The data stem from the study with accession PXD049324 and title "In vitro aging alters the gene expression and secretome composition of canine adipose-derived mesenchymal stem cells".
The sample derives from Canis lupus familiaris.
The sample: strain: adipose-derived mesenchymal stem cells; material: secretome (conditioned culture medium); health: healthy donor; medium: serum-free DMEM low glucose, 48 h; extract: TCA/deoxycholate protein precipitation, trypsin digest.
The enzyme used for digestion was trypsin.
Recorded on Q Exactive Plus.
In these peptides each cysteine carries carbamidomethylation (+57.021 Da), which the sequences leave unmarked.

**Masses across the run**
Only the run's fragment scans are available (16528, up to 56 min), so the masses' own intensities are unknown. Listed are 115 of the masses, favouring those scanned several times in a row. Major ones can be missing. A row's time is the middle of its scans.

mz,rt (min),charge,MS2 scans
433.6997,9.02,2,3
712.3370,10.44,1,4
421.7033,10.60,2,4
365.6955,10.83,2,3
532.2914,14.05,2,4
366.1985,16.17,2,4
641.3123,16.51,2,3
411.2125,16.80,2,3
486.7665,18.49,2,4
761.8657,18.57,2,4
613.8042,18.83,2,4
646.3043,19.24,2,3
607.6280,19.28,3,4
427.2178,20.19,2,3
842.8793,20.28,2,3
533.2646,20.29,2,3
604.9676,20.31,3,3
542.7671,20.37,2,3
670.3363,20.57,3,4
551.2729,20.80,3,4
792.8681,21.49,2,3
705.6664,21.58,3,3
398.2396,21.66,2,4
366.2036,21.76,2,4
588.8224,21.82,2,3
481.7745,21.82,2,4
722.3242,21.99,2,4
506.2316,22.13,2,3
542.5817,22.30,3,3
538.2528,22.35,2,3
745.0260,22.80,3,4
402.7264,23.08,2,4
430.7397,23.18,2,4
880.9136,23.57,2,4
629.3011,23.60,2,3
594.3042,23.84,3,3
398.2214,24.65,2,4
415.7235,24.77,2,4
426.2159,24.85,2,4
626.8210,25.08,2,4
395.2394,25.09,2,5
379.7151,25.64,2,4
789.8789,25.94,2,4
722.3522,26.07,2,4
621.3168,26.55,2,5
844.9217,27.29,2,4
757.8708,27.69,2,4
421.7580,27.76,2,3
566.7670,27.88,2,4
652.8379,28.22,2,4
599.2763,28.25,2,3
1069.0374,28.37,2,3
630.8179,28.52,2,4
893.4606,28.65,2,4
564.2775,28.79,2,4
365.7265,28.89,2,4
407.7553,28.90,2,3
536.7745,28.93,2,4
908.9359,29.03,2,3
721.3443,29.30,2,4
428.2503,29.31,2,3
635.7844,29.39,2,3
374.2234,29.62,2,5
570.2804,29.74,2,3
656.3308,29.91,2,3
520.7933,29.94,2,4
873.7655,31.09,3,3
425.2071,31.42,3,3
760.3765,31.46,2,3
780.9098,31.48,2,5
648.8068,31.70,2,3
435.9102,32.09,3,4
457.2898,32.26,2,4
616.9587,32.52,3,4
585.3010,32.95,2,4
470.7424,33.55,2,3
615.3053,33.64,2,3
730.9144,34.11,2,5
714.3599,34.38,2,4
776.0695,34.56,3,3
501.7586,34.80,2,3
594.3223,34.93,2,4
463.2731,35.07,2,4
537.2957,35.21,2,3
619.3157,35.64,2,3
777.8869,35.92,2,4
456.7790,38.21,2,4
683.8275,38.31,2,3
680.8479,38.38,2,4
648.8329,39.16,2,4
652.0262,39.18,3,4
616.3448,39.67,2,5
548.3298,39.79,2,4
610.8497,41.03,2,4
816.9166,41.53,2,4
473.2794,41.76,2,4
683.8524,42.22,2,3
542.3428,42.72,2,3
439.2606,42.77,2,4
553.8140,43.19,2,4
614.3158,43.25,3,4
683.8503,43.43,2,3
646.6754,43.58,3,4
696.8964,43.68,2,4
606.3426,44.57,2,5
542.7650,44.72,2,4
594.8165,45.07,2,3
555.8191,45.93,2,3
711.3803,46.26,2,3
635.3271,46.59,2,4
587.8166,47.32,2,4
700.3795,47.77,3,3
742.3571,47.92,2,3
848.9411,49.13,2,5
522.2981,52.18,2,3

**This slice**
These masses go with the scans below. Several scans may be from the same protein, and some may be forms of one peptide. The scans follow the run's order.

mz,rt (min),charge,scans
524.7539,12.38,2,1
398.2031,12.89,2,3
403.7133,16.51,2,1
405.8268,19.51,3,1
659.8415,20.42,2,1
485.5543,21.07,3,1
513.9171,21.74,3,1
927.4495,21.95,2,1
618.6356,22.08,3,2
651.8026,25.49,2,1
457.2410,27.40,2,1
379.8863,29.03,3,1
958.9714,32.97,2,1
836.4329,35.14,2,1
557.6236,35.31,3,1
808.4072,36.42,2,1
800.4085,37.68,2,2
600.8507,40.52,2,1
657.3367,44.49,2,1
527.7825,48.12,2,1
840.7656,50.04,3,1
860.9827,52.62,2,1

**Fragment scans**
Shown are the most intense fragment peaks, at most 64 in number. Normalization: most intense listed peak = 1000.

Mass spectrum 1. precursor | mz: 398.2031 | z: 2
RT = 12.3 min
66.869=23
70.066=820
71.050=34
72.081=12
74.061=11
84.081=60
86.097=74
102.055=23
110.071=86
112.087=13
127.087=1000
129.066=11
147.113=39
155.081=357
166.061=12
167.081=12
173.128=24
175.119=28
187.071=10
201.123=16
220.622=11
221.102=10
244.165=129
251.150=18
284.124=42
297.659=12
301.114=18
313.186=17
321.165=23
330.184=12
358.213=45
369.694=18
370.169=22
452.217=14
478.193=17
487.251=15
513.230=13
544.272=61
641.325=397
Putative peptide: GPPGENPK
Confidence: secure, 99%
Protein: Insulin-like growth factor-binding protein 6 (IGFBP6, A0A8P0NSQ8)
Annotation: 147.11 y1, 244.17 y2, 358.21 y3, 487.25 y4, 544.27 y5, 641.33 y6, 321.17 y6^2+, 369.69 y7^2+, 155.08 b2, 127.09 a2, 187.07 int. GE, 284.12 int. PGE, 301.11 int. GEN, 70.07 Imm-P, 84.08 Imm-K-NH3, 102.06 Imm-E

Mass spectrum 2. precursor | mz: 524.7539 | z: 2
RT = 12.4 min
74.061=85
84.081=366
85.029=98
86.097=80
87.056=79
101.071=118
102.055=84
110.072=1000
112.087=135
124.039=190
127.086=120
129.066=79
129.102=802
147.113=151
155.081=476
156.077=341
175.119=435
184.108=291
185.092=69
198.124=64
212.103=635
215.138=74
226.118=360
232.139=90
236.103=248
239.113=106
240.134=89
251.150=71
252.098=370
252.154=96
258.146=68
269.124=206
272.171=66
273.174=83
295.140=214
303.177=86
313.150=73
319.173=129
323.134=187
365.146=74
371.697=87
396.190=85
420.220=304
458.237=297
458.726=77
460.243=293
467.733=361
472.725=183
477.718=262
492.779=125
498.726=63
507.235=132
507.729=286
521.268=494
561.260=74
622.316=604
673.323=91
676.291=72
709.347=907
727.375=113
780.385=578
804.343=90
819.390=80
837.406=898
Putative peptide: NPGASTTTSGR
Confidence: secure, 99%
Protein: Insulin-like growth factor-binding protein 6 (IGFBP6, A0A8P0NSQ8)
Annotation: 175.12 y1, 232.14 y2, 319.17 y3, 420.22 y4, 521.27 y5, 622.32 y6, 709.35 y7, 780.39 y8, 837.41 y9, 467.73 y10^2+, 212.10 b2, 269.12 b3, 819.39 y9-H2O, 458.73 y10-H2O^2+, 252.10 b3-NH3, 323.13 b4-NH3, 87.06 a1, 184.11 a2, 101.07 int. GA-CO, 127.09 int. PG-CO, 129.07 int. GA, 155.08 int. PG, 226.12 int. PGA, 313.15 int. PGAS, 74.06 Imm-T, 112.09 Imm-R-NH3

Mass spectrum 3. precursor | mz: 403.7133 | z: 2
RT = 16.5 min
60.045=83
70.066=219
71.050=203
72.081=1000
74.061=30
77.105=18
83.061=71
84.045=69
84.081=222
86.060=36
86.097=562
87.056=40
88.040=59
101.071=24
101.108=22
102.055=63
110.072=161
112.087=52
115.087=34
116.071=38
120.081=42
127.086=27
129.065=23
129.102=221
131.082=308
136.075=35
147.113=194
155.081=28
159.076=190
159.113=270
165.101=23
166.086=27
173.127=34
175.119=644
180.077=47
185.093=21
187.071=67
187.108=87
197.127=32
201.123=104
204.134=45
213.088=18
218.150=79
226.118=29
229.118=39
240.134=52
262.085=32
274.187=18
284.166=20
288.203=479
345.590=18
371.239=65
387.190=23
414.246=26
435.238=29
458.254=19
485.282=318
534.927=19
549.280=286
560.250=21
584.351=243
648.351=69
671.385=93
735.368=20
Putative peptide: ASVNM[+15.9949]LR
Confidence: secure, 99%
Protein: Large ribosomal subunit protein uL30 (A0A8C0SVC1)
Annotation: 175.12 y1, 288.20 y2, 435.24 y3, 549.28 y4, 648.35 y5, 159.08 b2, 371.24 y3-CH4SO, 485.28 y4-CH4SO, 584.35 y5-CH4SO, 671.39 y6-CH4SO, 240.13 b3-H2O, 131.08 a2, 159.11 int. SV-CO, 187.11 int. SV, 262.09 int. NM[+15.9949], 60.05 Imm-S, 72.08 Imm-V, 86.10 Imm-L/I, 87.06 Imm-N, 112.09 Imm-R-NH3

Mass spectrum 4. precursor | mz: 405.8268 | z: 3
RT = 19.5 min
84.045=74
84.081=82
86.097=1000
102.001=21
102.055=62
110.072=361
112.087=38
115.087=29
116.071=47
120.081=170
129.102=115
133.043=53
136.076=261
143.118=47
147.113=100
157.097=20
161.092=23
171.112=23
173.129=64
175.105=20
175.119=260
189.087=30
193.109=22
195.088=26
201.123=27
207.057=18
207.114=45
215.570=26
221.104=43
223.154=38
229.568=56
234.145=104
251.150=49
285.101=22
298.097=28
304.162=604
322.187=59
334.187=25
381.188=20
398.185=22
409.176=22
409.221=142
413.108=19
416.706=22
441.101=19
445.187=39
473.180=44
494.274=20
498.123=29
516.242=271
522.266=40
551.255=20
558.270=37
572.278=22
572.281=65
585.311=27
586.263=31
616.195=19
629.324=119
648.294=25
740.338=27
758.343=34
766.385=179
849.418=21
Putative peptide: CCHGEYSFR
Confidence: secure, 99%
Protein: Complement C1q tumor necrosis factor-related protein 3 (A0A8C0LWI9)
Annotation: 175.12 y1, 322.19 y2, 409.22 y3, 572.28 y4, 758.34 y6, 229.57 b3^2+, 740.34 y6-H2O, 133.04 a1, 84.05 Imm-E-H2O, 102.06 Imm-E, 110.07 Imm-H, 112.09 Imm-R-NH3, 120.08 Imm-F, 136.08 Imm-Y
Likely also present: ISTM[+15.9949]HLPDER/3 at m/z 405.53, with 201.12 b2, 304.16 y2, 516.24 y4, 586.26 b5, 629.32 y5, 766.39 y6

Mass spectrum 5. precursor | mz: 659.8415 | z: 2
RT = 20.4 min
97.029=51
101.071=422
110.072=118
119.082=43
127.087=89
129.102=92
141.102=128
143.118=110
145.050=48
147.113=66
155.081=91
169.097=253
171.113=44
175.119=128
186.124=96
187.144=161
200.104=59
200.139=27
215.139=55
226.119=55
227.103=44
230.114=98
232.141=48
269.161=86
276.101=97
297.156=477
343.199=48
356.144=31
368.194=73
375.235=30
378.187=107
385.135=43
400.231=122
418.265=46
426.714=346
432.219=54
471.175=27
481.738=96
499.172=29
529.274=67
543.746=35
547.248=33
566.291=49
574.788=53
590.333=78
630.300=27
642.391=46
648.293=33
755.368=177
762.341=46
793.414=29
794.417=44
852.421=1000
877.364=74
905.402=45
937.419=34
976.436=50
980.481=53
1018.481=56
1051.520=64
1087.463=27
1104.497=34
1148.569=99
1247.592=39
Putative peptide: AVPAQPPEEGPAR
Confidence: secure, 99%
Protein: Eukaryotic translation initiation factor 4B (EIF4B, A0A8P0SCF6)
Annotation: 175.12 y1, 400.23 y4, 529.27 y5, 755.37 y7, 378.19 y7^2+, 852.42 y8, 426.71 y8^2+, 980.48 y9, 1051.52 y10, 1148.57 y11, 574.79 y11^2+, 171.11 b2, 481.74 y9-H2O^2+, 143.12 a2, 226.12 int. GPA, 297.16 int. PAQ, 356.14 int. PEE, 101.07 Imm-Q
Likely also present: TIQVDNTDAEGR/2 at m/z 659.82, with 215.14 b2, 232.14 y2, 343.20 b3, 432.22 y4, 547.25 y5, 648.29 y6, 762.34 y7, 877.36 y8, 976.44 y9, 1104.50 y10

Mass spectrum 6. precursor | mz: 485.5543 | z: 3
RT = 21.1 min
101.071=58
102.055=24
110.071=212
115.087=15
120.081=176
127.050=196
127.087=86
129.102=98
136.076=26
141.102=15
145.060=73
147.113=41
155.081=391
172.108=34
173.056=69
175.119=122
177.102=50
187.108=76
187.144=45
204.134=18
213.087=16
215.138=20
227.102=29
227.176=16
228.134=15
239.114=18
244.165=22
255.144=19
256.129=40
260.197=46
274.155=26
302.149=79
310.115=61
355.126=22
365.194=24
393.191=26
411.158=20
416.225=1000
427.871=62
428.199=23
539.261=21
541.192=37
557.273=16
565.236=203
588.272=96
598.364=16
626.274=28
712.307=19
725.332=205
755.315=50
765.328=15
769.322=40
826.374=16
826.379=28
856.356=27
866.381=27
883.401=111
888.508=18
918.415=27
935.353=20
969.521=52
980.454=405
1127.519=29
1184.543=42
Putative peptide: GDPGFPGTHGDPGSR at M+1
Confidence: secure, 99%
Protein: Collagen type IV alpha 2 chain (COL4A2, A0A8I3PJI8)
Annotation: 175.12 y1, 416.23 y4, 588.27 y6, 725.33 y7, 826.38 y8, 883.40 y9, 980.45 y10, 1127.52 y11, 1184.54 y12, 427.87 y13^3+, 173.06 b2, 866.38 b9, 302.15 y3-NH3, 145.06 a2, 127.09 int. PG-CO, 155.08 int. PG, 213.09 int. DP, 239.11 int. TH, 256.13 int. PGT, 310.12 int. HGD, 393.19 int. PGTH, 557.27 int. PGFPGT, 565.24 int. PGTHGD, 110.07 Imm-H, 120.08 Imm-F

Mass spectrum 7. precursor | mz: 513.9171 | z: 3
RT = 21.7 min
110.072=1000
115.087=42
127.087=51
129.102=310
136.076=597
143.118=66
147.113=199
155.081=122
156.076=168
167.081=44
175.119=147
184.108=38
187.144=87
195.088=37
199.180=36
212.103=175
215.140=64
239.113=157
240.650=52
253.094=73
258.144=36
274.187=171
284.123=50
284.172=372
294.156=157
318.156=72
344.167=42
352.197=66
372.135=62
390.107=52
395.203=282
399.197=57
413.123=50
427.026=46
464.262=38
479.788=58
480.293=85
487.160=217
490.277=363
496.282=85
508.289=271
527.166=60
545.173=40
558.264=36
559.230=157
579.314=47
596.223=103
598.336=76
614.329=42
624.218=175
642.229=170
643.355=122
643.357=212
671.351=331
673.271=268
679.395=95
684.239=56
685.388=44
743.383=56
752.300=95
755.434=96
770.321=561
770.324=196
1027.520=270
Putative peptide: GVHTLYVPNCDHK
Confidence: secure, 99%
Protein: Insulin-like growth factor-binding protein 6 (IGFBP6, A0A8P0NSQ8)
Annotation: 147.11 y1, 284.17 y2, 399.20 y3, 559.23 y4, 673.27 y5, 770.32 y6, 294.16 b3, 395.20 b4, 508.29 b5, 671.35 b6, 490.28 b5-H2O, 129.10 a2, 480.29 a5, 643.36 a6, 184.11 int. PN-CO, 187.14 int. TL-CO, 212.10 int. PN, 215.14 int. TL, 239.11 int. HT, 253.09 int. DH, 352.20 int. HTL, 372.14 int. PNC, 390.11 int. NCD, 413.12 int. CDH, 487.16 int. PNCD, 527.17 int. NCDH, 624.22 int. PNCDH, 110.07 Imm-H, 136.08 Imm-Y

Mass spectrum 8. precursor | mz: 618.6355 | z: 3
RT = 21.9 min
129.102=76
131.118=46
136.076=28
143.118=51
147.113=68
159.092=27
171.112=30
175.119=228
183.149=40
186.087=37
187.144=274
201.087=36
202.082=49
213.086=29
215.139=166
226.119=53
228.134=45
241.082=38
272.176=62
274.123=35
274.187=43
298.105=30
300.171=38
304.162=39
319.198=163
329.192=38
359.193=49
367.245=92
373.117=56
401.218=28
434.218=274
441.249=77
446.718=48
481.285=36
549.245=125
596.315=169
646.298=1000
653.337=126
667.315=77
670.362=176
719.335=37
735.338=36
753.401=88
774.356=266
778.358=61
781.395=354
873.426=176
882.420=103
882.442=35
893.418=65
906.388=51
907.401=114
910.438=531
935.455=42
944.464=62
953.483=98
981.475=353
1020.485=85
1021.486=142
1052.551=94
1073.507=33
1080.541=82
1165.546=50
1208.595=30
Putative peptide: RPIGGDGQEAVQPDCVR
Confidence: secure, 99%
Protein: Collagen type IV alpha 2 chain (COL4A2, A0A8I3PJI8)
Annotation: 175.12 y1, 274.19 y2, 434.22 y3, 549.25 y4, 646.30 y5, 774.36 y6, 873.43 y7, 944.46 y8, 1073.51 y9, 367.25 b3, 481.29 b5, 596.32 b6, 653.34 b7, 781.40 b8, 910.44 b9, 981.48 b10, 1080.54 b11, 1208.60 b12, 893.42 b9-NH3, 446.72 b9-H2O^2+, 753.40 a8, 882.44 a9, 953.48 a10, 1052.55 a11, 143.12 int. IG-CO, 171.11 int. IG, 186.09 int. GQ, 201.09 int. EA, 213.09 int. PD, 226.12 int. QP, 228.13 int. VQ, 373.12 int. PDC

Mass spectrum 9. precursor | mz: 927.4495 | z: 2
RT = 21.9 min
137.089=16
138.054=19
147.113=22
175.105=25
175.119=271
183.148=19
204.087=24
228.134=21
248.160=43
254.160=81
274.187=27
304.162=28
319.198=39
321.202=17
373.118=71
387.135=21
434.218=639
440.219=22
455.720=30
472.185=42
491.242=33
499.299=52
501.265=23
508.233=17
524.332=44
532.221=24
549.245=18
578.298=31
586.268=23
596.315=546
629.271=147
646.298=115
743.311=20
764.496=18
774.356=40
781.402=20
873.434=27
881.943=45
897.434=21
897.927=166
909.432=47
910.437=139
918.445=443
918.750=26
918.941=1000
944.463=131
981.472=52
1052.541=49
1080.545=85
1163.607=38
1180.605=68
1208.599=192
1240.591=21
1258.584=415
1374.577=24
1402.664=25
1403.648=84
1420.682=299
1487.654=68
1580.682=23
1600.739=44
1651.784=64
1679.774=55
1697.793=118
Same neutral mass as scan 8, in a different charge state and at about the same time. Shared peaks include scan 8's b12, y1, y2, y3, y4, y5, y6 and y8.
Putative peptide: RPIGGDGQEAVQPDCVR
Confidence: secure, 99%
Protein: Collagen type IV alpha 2 chain (COL4A2, A0A8I3PJI8)
Annotation: 175.12 y1, 274.19 y2, 434.22 y3, 549.25 y4, 646.30 y5, 774.36 y6, 944.46 y8, 1258.58 y11, 1487.65 y14, 1600.74 y15, 1697.79 y16, 254.16 b2, 596.32 b6, 781.40 b8, 910.44 b9, 455.72 b9^2+, 981.47 b10, 491.24 b10^2+, 1080.55 b11, 1208.60 b12, 1420.68 b14, 1679.77 b16, 532.22 y4-NH3, 629.27 y5-NH3, 1402.66 b14-H2O, 1403.65 b14-NH3, 1052.54 a11, 1180.61 a12, 1651.78 a16, 918.45 prec-H2O^2+, 918.94 prec-NH3^2+, 228.13 int. VQ, 373.12 int. PDC, 472.19 int. PDCV

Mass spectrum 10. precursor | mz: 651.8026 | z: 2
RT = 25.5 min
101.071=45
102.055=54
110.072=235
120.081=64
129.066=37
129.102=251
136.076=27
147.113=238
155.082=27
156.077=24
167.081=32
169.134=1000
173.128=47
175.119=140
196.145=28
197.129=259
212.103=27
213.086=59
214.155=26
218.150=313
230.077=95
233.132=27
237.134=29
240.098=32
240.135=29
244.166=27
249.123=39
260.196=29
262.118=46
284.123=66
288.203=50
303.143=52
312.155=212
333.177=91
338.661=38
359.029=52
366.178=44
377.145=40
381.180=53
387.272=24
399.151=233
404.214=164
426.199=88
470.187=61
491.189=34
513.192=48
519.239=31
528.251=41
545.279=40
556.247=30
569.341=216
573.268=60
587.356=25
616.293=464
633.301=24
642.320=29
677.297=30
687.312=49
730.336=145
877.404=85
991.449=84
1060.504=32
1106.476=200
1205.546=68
Putative peptide: PVDNFNPDADAK
Confidence: secure, 99%
Protein: Annexin (A0A8C0RBV1)
Annotation: 147.11 y1, 218.15 y2, 333.18 y3, 404.21 y4, 519.24 y5, 616.29 y6, 730.34 y7, 877.40 y8, 991.45 y9, 1106.48 y10, 1205.55 y11, 197.13 b2, 312.16 b3, 426.20 b4, 573.27 b5, 687.31 b6, 129.10 y1-H2O, 169.13 a2, 212.10 int. NP, 213.09 int. PD, 230.08 int. DN, 262.12 int. NF, 284.12 int. PDA, 377.15 int. DNF, 399.15 int. PDAD, 470.19 int. PDADA, 491.19 int. DNFN, 120.08 Imm-F

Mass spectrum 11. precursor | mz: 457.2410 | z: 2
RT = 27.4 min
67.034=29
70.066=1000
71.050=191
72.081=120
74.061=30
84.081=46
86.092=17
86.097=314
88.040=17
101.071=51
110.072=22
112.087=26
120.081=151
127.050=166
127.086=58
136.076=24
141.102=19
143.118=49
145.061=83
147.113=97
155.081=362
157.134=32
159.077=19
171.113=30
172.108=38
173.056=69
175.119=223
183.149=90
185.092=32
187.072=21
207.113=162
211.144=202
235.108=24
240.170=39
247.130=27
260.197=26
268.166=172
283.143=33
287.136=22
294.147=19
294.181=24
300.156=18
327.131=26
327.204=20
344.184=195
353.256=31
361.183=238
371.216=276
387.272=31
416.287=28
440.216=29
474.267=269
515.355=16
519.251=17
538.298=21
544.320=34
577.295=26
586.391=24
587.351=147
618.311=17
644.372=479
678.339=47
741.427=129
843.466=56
Putative peptide: GDPGLLGER
Confidence: secure, 99%
Protein: Collagen type IV alpha 2 chain (COL4A2, A0A8I3PJI8)
Annotation: 175.12 y1, 361.18 y3, 474.27 y4, 587.35 y5, 294.18 y5^2+, 644.37 y6, 741.43 y7, 371.22 y7^2+, 173.06 b2, 327.13 b4, 440.22 b5, 287.14 y2-NH3, 145.06 a2, 127.09 int. PG-CO, 143.12 int. GL-CO, 155.08 int. PG, 159.08 int. GE-CO, 171.11 int. GL, 187.07 int. GE, 268.17 int. PGL, 300.16 int. LGE, 70.07 Imm-P, 86.10 Imm-L/I, 88.04 Imm-D, 112.09 Imm-R-NH3

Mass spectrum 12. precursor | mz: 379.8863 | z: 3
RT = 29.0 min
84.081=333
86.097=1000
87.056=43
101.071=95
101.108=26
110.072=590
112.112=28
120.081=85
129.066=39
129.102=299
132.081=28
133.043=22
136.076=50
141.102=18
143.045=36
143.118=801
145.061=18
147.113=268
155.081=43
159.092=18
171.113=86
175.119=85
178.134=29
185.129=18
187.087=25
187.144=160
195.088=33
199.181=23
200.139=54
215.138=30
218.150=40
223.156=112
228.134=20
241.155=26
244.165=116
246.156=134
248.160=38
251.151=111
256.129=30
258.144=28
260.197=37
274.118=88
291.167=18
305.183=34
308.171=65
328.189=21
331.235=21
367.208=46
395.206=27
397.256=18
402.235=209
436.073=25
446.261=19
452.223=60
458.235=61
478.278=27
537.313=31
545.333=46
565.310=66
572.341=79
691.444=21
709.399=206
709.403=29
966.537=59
Putative peptide: GISGLHGLPGTK at M+1
Confidence: secure, 99%
Protein: Collagen type IV alpha 2 chain (COL4A2, A0A8I3PJI8)
Annotation: 147.11 y1, 248.16 y2, 305.18 y3, 402.24 y4, 572.34 y6, 709.40 y7, 966.54 y10, 171.11 b2, 258.14 b3, 565.31 b6, 129.10 y1-H2O, 143.12 a2, 537.31 a6, 145.06 int. SG, 155.08 int. PG, 195.09 int. HG, 223.16 int. LH-CO, 251.15 int. LH, 256.13 int. PGT, 308.17 int. GLH, 395.21 int. SGLH, 84.08 Imm-K-NH3, 86.10 Imm-L/I, 101.11 Imm-K, 110.07 Imm-H

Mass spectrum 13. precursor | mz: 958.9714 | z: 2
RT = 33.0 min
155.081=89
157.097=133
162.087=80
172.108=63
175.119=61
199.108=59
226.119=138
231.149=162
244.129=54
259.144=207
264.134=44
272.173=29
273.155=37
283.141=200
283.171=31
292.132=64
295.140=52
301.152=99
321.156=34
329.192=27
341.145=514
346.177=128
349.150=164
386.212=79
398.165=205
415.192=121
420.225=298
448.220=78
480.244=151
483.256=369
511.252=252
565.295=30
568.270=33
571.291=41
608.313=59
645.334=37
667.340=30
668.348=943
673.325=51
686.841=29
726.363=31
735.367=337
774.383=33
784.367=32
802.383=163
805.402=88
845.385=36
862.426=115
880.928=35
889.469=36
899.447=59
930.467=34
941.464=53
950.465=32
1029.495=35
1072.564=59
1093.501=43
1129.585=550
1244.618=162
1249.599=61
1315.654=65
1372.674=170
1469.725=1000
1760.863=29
Putative peptide: GVSGFPGADGIPGHPGQGGPR
Confidence: secure, 99%
Protein: Collagen type IV alpha 2 chain (COL4A2, A0A8I3PJI8)
Annotation: 175.12 y1, 272.17 y2, 329.19 y3, 386.21 y4, 571.29 y6, 668.35 y7, 805.40 y8, 862.43 y9, 480.24 y10^2+, 1072.56 y11, 1129.59 y12, 565.30 y12^2+, 1244.62 y13, 1315.65 y14, 1372.67 y15, 686.84 y15^2+, 1469.73 y16, 735.37 y16^2+, 1760.86 y19, 880.93 y19^2+, 930.47 y20^2+, 157.10 b2, 244.13 b3, 301.15 b4, 448.22 b5, 673.33 b8, 845.39 b10, 1249.60 b14, 726.36 y16-H2O^2+, 226.12 b3-H2O, 283.14 b4-H2O, 273.16 a4, 420.23 a5, 645.33 a8, 950.47 prec-NH3^2+, 155.08 int. PG, 341.15 int. PGAD, 398.17 int. PGADG, 511.25 int. PGADGI

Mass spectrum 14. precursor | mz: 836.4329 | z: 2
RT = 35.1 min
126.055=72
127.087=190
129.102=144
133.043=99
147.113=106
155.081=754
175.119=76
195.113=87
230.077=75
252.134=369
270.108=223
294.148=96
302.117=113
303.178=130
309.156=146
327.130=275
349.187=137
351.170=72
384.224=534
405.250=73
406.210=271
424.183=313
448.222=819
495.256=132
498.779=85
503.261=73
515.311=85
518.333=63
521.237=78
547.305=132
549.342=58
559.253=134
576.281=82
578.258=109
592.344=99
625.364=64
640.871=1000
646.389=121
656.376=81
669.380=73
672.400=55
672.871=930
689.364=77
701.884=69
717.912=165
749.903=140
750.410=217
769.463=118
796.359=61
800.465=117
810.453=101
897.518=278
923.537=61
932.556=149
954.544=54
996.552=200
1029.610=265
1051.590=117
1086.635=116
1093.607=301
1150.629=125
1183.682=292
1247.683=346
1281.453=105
Putative peptide: GDPGPPGPPPIIQPGM[+15.9949]K at M+1
Confidence: probable, 95%
Protein: Collagen type IV alpha 2 chain (COL4A2, A0A8I3PJI8)
Annotation: 147.11 y1, 294.15 y2, 351.17 y3, 448.22 y4, 576.28 y5, 689.36 y6, 996.55 y9, 498.78 y9^2+, 1093.61 y10, 547.31 y10^2+, 1150.63 y11, 1247.68 y12, 672.87 y13^2+, 749.90 y15^2+, 270.11 b3, 327.13 b4, 424.18 b5, 521.24 b6, 578.26 b7, 129.10 y1-H2O, 384.22 y4-CH4SO, 559.25 y5-NH3, 625.36 y6-CH4SO, 932.56 y9-CH4SO, 1029.61 y10-CH4SO, 515.31 y10-CH4SO^2+, 1086.64 y11-CH4SO, 1183.68 y12-CH4SO, 640.87 y13-CH4SO^2+, 717.91 y15-CH4SO^2+, 252.13 int. PGP, 302.12 int. PGM[+15.9949], 309.16 int. GPPG, 349.19 int. PGPP, 405.25 int. PPPI, 406.21 int. PGPPG, 503.26 int. PGPPGP, 518.33 int. PPPII, 549.34 int. PPIIQ, 646.39 int. PPPIIQ, 750.41 y15^2+ iso1

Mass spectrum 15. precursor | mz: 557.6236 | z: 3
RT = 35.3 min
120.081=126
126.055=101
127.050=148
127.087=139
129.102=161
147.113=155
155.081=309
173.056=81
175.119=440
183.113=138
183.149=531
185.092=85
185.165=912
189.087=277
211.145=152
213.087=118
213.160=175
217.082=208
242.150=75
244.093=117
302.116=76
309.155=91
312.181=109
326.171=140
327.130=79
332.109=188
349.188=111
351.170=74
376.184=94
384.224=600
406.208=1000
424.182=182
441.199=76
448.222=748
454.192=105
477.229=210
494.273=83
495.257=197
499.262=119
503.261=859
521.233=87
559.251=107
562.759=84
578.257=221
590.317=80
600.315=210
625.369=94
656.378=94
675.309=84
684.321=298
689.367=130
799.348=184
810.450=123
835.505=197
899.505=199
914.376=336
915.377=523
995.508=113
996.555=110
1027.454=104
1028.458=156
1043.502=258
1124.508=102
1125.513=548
Putative peptide: GDPGPPGPPPIIQPGM[+15.9949]K
Confidence: secure, 99%
Protein: Collagen type IV alpha 2 chain (COL4A2, A0A8I3PJI8)
Annotation: 147.11 y1, 351.17 y3, 448.22 y4, 689.37 y6, 899.51 y8, 996.56 y9, 173.06 b2, 327.13 b4, 424.18 b5, 521.23 b6, 578.26 b7, 675.31 b8, 129.10 y1-H2O, 384.22 y4-CH4SO, 559.25 y5-NH3, 625.37 y6-CH4SO, 835.51 y8-CH4SO
Likely also present: LVSEDPIDDGEWHR/3 at m/z 556.59, with 175.12 y1, 213.16 b2, 684.32 y5, 799.35 y6, 914.38 y7, 1027.45 y8, 1124.51 y9

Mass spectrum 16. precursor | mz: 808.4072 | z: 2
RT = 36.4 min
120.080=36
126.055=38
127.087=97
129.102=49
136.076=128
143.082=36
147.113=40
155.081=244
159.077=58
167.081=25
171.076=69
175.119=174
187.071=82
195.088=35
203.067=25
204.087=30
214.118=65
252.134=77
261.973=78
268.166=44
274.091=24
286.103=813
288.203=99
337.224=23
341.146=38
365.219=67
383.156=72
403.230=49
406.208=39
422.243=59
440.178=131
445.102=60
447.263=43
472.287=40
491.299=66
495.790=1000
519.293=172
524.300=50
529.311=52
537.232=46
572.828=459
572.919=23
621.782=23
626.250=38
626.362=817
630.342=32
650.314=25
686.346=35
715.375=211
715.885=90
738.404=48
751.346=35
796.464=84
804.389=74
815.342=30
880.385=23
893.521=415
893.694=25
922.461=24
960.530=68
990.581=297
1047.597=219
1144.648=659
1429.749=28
Putative peptide: GEP[+15.9949]GDPGPPGLPGPSIR
Confidence: favoured, 70%
Protein: Collagen type IV alpha 2 chain (COL4A2, A0A8I3PJI8), if the peptide is right
Annotation: 175.12 y1, 288.20 y2, 472.29 y4, 529.31 y5, 626.36 y6, 796.46 y8, 893.52 y9, 447.26 y9^2+, 990.58 y10, 495.79 y10^2+, 1047.60 y11, 524.30 y11^2+, 1144.65 y12, 572.83 y12^2+, 630.34 y13^2+, 1429.75 y15, 715.38 y15^2+, 187.07 b2, 159.08 a2, 127.09 int. PG-CO, 143.08 int. P[+15.9949]G-CO, 155.08 int. PG, 171.08 int. P[+15.9949]G, 252.13 int. PGP, 268.17 int. PGL, 286.10 int. P[+15.9949]GD, 365.22 int. PPGL, 383.16 int. P[+15.9949]GDP, 406.21 int. PGPPG, 422.24 int. PGLPG, 440.18 int. P[+15.9949]GDPG, 519.29 int. PGPPGL, 537.23 int. P[+15.9949]GDPGP

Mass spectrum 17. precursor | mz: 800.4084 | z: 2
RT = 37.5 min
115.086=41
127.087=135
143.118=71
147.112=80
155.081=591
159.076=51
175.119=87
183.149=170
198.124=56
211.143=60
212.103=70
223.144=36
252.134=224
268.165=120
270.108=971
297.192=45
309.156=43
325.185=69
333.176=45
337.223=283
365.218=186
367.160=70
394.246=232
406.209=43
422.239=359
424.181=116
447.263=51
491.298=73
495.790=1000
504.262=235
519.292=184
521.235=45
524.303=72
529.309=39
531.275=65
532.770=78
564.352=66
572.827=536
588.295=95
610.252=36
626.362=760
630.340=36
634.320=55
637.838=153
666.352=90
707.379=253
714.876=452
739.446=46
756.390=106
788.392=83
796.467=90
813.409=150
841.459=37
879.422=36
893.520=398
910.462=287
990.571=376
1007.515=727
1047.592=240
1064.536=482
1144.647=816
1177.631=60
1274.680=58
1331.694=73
Putative peptide: GEPGDPGPPGLPGPSIR
Confidence: secure, 99%
Protein: Collagen type IV alpha 2 chain (COL4A2, A0A8I3PJI8)
Annotation: 175.12 y1, 529.31 y5, 626.36 y6, 739.45 y7, 796.47 y8, 893.52 y9, 447.26 y9^2+, 990.57 y10, 495.79 y10^2+, 1047.59 y11, 524.30 y11^2+, 1144.65 y12, 572.83 y12^2+, 630.34 y13^2+, 707.38 y15^2+, 610.25 b7, 159.08 a2, 252.13 int. PGP, 268.17 int. PGL, 270.11 int. PGD, 309.16 int. GPPG, 325.19 int. GLPG, 365.22 int. PPGL, 367.16 int. PGDP, 406.21 int. PGPPG, 422.24 int. PGLPG, 424.18 int. PGDPG, 519.29 int. PGPPGL, 521.24 int. PGDPGP

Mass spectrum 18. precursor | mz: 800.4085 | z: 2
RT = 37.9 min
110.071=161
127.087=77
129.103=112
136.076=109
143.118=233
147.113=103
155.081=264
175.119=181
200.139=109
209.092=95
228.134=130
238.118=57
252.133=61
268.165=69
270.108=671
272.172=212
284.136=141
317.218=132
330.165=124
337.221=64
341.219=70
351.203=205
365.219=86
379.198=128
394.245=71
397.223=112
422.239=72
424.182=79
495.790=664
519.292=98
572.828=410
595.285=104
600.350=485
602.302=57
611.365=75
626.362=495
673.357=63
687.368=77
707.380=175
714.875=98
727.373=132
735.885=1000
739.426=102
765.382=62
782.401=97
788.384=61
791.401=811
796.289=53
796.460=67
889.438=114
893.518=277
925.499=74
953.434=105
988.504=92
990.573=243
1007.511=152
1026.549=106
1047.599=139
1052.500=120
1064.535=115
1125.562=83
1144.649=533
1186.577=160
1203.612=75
Same precursor as scan 17 and at about the same time. Recurring here: that scan's y6, y9, y10, y10^2+, y11, y12, y12^2+ and y15^2+.
Putative peptide: GEPGDPGPPGLPGPSIR
Confidence: secure, 99%
Protein: Collagen type IV alpha 2 chain (COL4A2, A0A8I3PJI8)
Annotation: 175.12 y1, 626.36 y6, 893.52 y9, 990.57 y10, 495.79 y10^2+, 1047.60 y11, 1144.65 y12, 572.83 y12^2+, 707.38 y15^2+, 791.40 prec-H2O^2+, 252.13 int. PGP, 268.17 int. PGL, 270.11 int. PGD, 365.22 int. PPGL, 422.24 int. PGLPG, 424.18 int. PGDPG, 519.29 int. PGPPGL

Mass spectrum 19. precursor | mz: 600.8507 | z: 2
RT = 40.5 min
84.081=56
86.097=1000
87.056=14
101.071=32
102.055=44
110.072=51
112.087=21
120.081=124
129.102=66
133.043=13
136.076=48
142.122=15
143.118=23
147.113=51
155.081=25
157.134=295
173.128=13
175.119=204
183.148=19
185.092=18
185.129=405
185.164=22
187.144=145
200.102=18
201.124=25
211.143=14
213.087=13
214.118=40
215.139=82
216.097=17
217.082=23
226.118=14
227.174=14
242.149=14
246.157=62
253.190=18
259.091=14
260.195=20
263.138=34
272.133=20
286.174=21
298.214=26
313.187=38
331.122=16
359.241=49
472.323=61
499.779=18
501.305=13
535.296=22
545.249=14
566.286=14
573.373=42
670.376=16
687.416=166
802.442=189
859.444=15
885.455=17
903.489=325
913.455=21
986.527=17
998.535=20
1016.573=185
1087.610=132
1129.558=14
Putative peptide: IALTDNTLIAR
Confidence: secure, 99%
Protein: Large ribosomal subunit protein uL30 (A0A8C0SVC1)
Annotation: 175.12 y1, 246.16 y2, 359.24 y3, 472.32 y4, 573.37 y5, 687.42 y6, 802.44 y7, 903.49 y8, 1016.57 y9, 1087.61 y10, 185.13 b2, 298.21 b3, 157.13 a2, 187.14 int. LT-CO, 215.14 int. LT, 216.10 int. NT, 217.08 int. TD, 227.17 int. LI, 286.17 int. ALT, 86.10 Imm-L/I, 87.06 Imm-N, 112.09 Imm-R-NH3

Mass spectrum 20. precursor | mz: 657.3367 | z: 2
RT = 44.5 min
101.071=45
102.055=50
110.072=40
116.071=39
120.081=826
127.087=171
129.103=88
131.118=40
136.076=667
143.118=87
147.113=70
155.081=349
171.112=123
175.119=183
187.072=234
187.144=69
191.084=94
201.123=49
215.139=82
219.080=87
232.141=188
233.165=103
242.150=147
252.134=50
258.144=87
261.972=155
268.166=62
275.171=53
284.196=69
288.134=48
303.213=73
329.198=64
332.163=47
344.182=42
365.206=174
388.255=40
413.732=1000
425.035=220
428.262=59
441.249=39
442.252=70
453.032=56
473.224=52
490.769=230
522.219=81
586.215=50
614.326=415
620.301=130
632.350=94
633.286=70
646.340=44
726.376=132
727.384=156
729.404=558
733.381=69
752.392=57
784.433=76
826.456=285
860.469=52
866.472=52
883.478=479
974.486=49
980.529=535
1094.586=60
Putative peptide: EGFPGPPGFVGPR
Confidence: secure, 99%
Protein: Collagen type IV alpha 2 chain (COL4A2, A0A8I3PJI8)
Annotation: 175.12 y1, 428.26 y4, 632.35 y6, 729.40 y7, 365.21 y7^2+, 826.46 y8, 413.73 y8^2+, 883.48 y9, 980.53 y10, 490.77 y10^2+, 187.07 b2, 102.06 a1, 127.09 int. PG-CO, 155.08 int. PG, 252.13 int. PGP, 120.08 Imm-F

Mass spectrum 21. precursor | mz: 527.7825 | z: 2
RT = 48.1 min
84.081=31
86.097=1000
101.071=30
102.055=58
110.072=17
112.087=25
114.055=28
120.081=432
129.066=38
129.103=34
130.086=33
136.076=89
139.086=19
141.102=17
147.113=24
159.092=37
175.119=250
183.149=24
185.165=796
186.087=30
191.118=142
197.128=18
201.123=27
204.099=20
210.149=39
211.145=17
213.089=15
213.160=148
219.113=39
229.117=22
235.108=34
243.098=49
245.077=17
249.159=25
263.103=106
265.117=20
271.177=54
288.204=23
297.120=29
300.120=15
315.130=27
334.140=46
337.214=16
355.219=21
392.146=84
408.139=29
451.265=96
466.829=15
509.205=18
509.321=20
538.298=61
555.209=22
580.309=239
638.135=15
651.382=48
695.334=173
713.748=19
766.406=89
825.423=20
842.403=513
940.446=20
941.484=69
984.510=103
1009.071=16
Putative peptide: LVFDEYLR
Confidence: secure, 99%
Protein: Annexin (A0A8C0RBV1)
Annotation: 175.12 y1, 288.20 y2, 451.27 y3, 580.31 y4, 695.33 y5, 842.40 y6, 213.16 b2, 271.18 y2-NH3, 185.17 a2, 235.11 int. FD-CO, 245.08 int. DE, 263.10 int. FD, 392.15 int. FDE, 408.14 int. DEY, 555.21 int. FDEY, 86.10 Imm-L/I, 102.06 Imm-E, 112.09 Imm-R-NH3, 120.08 Imm-F, 136.08 Imm-Y

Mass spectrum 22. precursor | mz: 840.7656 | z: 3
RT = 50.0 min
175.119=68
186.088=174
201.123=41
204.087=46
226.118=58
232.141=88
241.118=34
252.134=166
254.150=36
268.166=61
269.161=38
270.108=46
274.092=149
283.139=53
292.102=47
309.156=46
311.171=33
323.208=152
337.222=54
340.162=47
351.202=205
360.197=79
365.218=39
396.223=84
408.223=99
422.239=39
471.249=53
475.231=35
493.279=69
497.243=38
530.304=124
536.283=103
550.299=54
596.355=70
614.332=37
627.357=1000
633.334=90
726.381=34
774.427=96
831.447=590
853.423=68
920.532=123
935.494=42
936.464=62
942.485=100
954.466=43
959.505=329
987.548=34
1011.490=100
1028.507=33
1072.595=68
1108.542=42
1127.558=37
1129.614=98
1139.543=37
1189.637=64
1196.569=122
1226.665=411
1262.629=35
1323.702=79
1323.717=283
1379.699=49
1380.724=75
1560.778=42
Putative peptide: GQPGPVGPQGYTGPPGLQGFPGLQGR at M+1
Confidence: secure, 99%
Protein: Collagen type IV alpha 2 chain (COL4A2, A0A8I3PJI8)
Annotation: 175.12 y1, 232.14 y2, 360.20 y3, 530.30 y5, 627.36 y6, 774.43 y7, 831.45 y8, 959.51 y9, 1072.60 y10, 1129.61 y11, 1226.67 y12, 1323.72 y13, 1380.72 y14, 186.09 b2, 283.14 b3, 340.16 b4, 536.28 b6, 1139.54 b12, 1196.57 b13, 1560.78 b17, 942.49 y9-NH3, 226.12 int. QP, 252.13 int. PGP, 254.15 int. GPV, 268.17 int. PGL, 309.16 int. GPPG, 311.17 int. GPVG, 351.20 int. PGPV, 365.22 int. PPGL, 396.22 int. PGLQ, 408.22 int. PGPVG, 493.28 int. PPGLQ, 550.30 int. PPGLQG

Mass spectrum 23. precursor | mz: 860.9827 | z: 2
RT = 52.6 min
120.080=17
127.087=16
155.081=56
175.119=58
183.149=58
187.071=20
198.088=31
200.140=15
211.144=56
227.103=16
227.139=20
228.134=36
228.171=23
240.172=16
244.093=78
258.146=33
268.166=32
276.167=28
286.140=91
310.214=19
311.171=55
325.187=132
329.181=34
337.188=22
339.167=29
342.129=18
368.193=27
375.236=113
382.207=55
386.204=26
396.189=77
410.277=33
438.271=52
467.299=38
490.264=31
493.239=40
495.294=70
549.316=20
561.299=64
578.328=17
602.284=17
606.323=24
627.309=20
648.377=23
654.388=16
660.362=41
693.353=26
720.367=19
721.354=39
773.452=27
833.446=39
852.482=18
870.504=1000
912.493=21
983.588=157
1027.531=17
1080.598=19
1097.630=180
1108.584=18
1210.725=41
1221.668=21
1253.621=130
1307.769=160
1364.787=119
Putative peptide: EGGLGPLNIPLVADVTR
Confidence: secure, 99%
Protein: Peroxiredoxin-2 (PRDX2, A0A8C0TLA1)
Annotation: 175.12 y1, 276.17 y2, 375.24 y3, 490.26 y4, 561.30 y5, 660.36 y6, 773.45 y7, 870.50 y8, 983.59 y9, 1097.63 y10, 549.32 y10^2+, 1210.73 y11, 1307.77 y12, 654.39 y12^2+, 1364.79 y13, 187.07 b2, 244.09 b3, 1080.60 y10-NH3, 339.17 b4-H2O, 396.19 b5-H2O, 493.24 b6-H2O, 606.32 b7-H2O, 720.37 b8-H2O, 721.35 b8-NH3, 833.45 b9-H2O, 127.09 int. GP-CO, 155.08 int. GP, 183.15 int. PL-CO, 200.14 int. LN-CO, 211.14 int. PL, 228.13 int. LN, 268.17 int. LGP, 286.14 int. VAD, 310.21 int. PLV, 325.19 int. PLN, 382.21 int. GPLN, 438.27 int. PLNI

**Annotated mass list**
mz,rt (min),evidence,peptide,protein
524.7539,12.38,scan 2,NPGASTTTSGR,IGFBP6
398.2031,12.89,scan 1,GPPGENPK,IGFBP6
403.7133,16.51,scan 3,ASVNM[+15.9949]LR,Large ribosomal subunit protein uL30 (A0A8C0SVC1)
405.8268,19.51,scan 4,CCHGEYSFR,Complement C1q tumor necrosis factor-related protein 3 (A0A8C0LWI9)
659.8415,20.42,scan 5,AVPAQPPEEGPAR,EIF4B
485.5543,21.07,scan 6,GDPGFPGTHGDPGSR at M+1,COL4A2
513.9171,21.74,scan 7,GVHTLYVPNCDHK,IGFBP6
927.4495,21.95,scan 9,RPIGGDGQEAVQPDCVR,COL4A2
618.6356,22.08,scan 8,RPIGGDGQEAVQPDCVR,COL4A2
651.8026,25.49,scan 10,PVDNFNPDADAK,Annexin (A0A8C0RBV1)
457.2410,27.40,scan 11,GDPGLLGER,COL4A2
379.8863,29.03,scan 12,GISGLHGLPGTK at M+1,COL4A2
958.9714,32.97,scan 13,GVSGFPGADGIPGHPGQGGPR,COL4A2
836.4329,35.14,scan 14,GDPGPPGPPPIIQPGM[+15.9949]K at M+1,COL4A2
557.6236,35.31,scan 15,GDPGPPGPPPIIQPGM[+15.9949]K,COL4A2
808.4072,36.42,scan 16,GEP[+15.9949]GDPGPPGLPGPSIR (uncertain),"COL4A2, if the peptide is right"
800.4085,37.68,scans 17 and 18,GEPGDPGPPGLPGPSIR,COL4A2
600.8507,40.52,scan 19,IALTDNTLIAR,Large ribosomal subunit protein uL30 (A0A8C0SVC1)
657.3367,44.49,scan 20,EGFPGPPGFVGPR,COL4A2
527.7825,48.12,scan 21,LVFDEYLR,Annexin (A0A8C0RBV1)
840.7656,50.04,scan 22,GQPGPVGPQGYTGPPGLQGFPGLQGR at M+1,COL4A2
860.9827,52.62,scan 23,EGGLGPLNIPLVADVTR,PRDX2

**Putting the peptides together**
- Scans 1, 2 and 7: 3 peptides of Insulin-like growth factor-binding protein 6 (IGFBP6, A0A8P0NSQ8). These scans cover residues 108-115, 137-147 and 179-191 of its 303 residues.
- Scans 3 and 19: 2 peptides of Large ribosomal subunit protein uL30 (A0A8C0SVC1). These scans cover residues 139-145 and 183-193 of its 264 residues.
- Scans 6, 8, 9, 11, 12, 13, 14, 15, 17, 18, 20 and 22: 9 peptides of Collagen type IV alpha 2 chain (COL4A2, A0A8I3PJI8). These scans cover residues 417-442, 465-485, 719-750, 1023-1039, 1084-1096, 1246-1254, 1327-1343 and 1550-1561 of its 2068 residues. Scan 16 may belong here too.
- Scans 10 and 21: 2 peptides of Annexin (A0A8C0RBV1). These scans cover residues 212-219 and 358-369 of its 672 residues.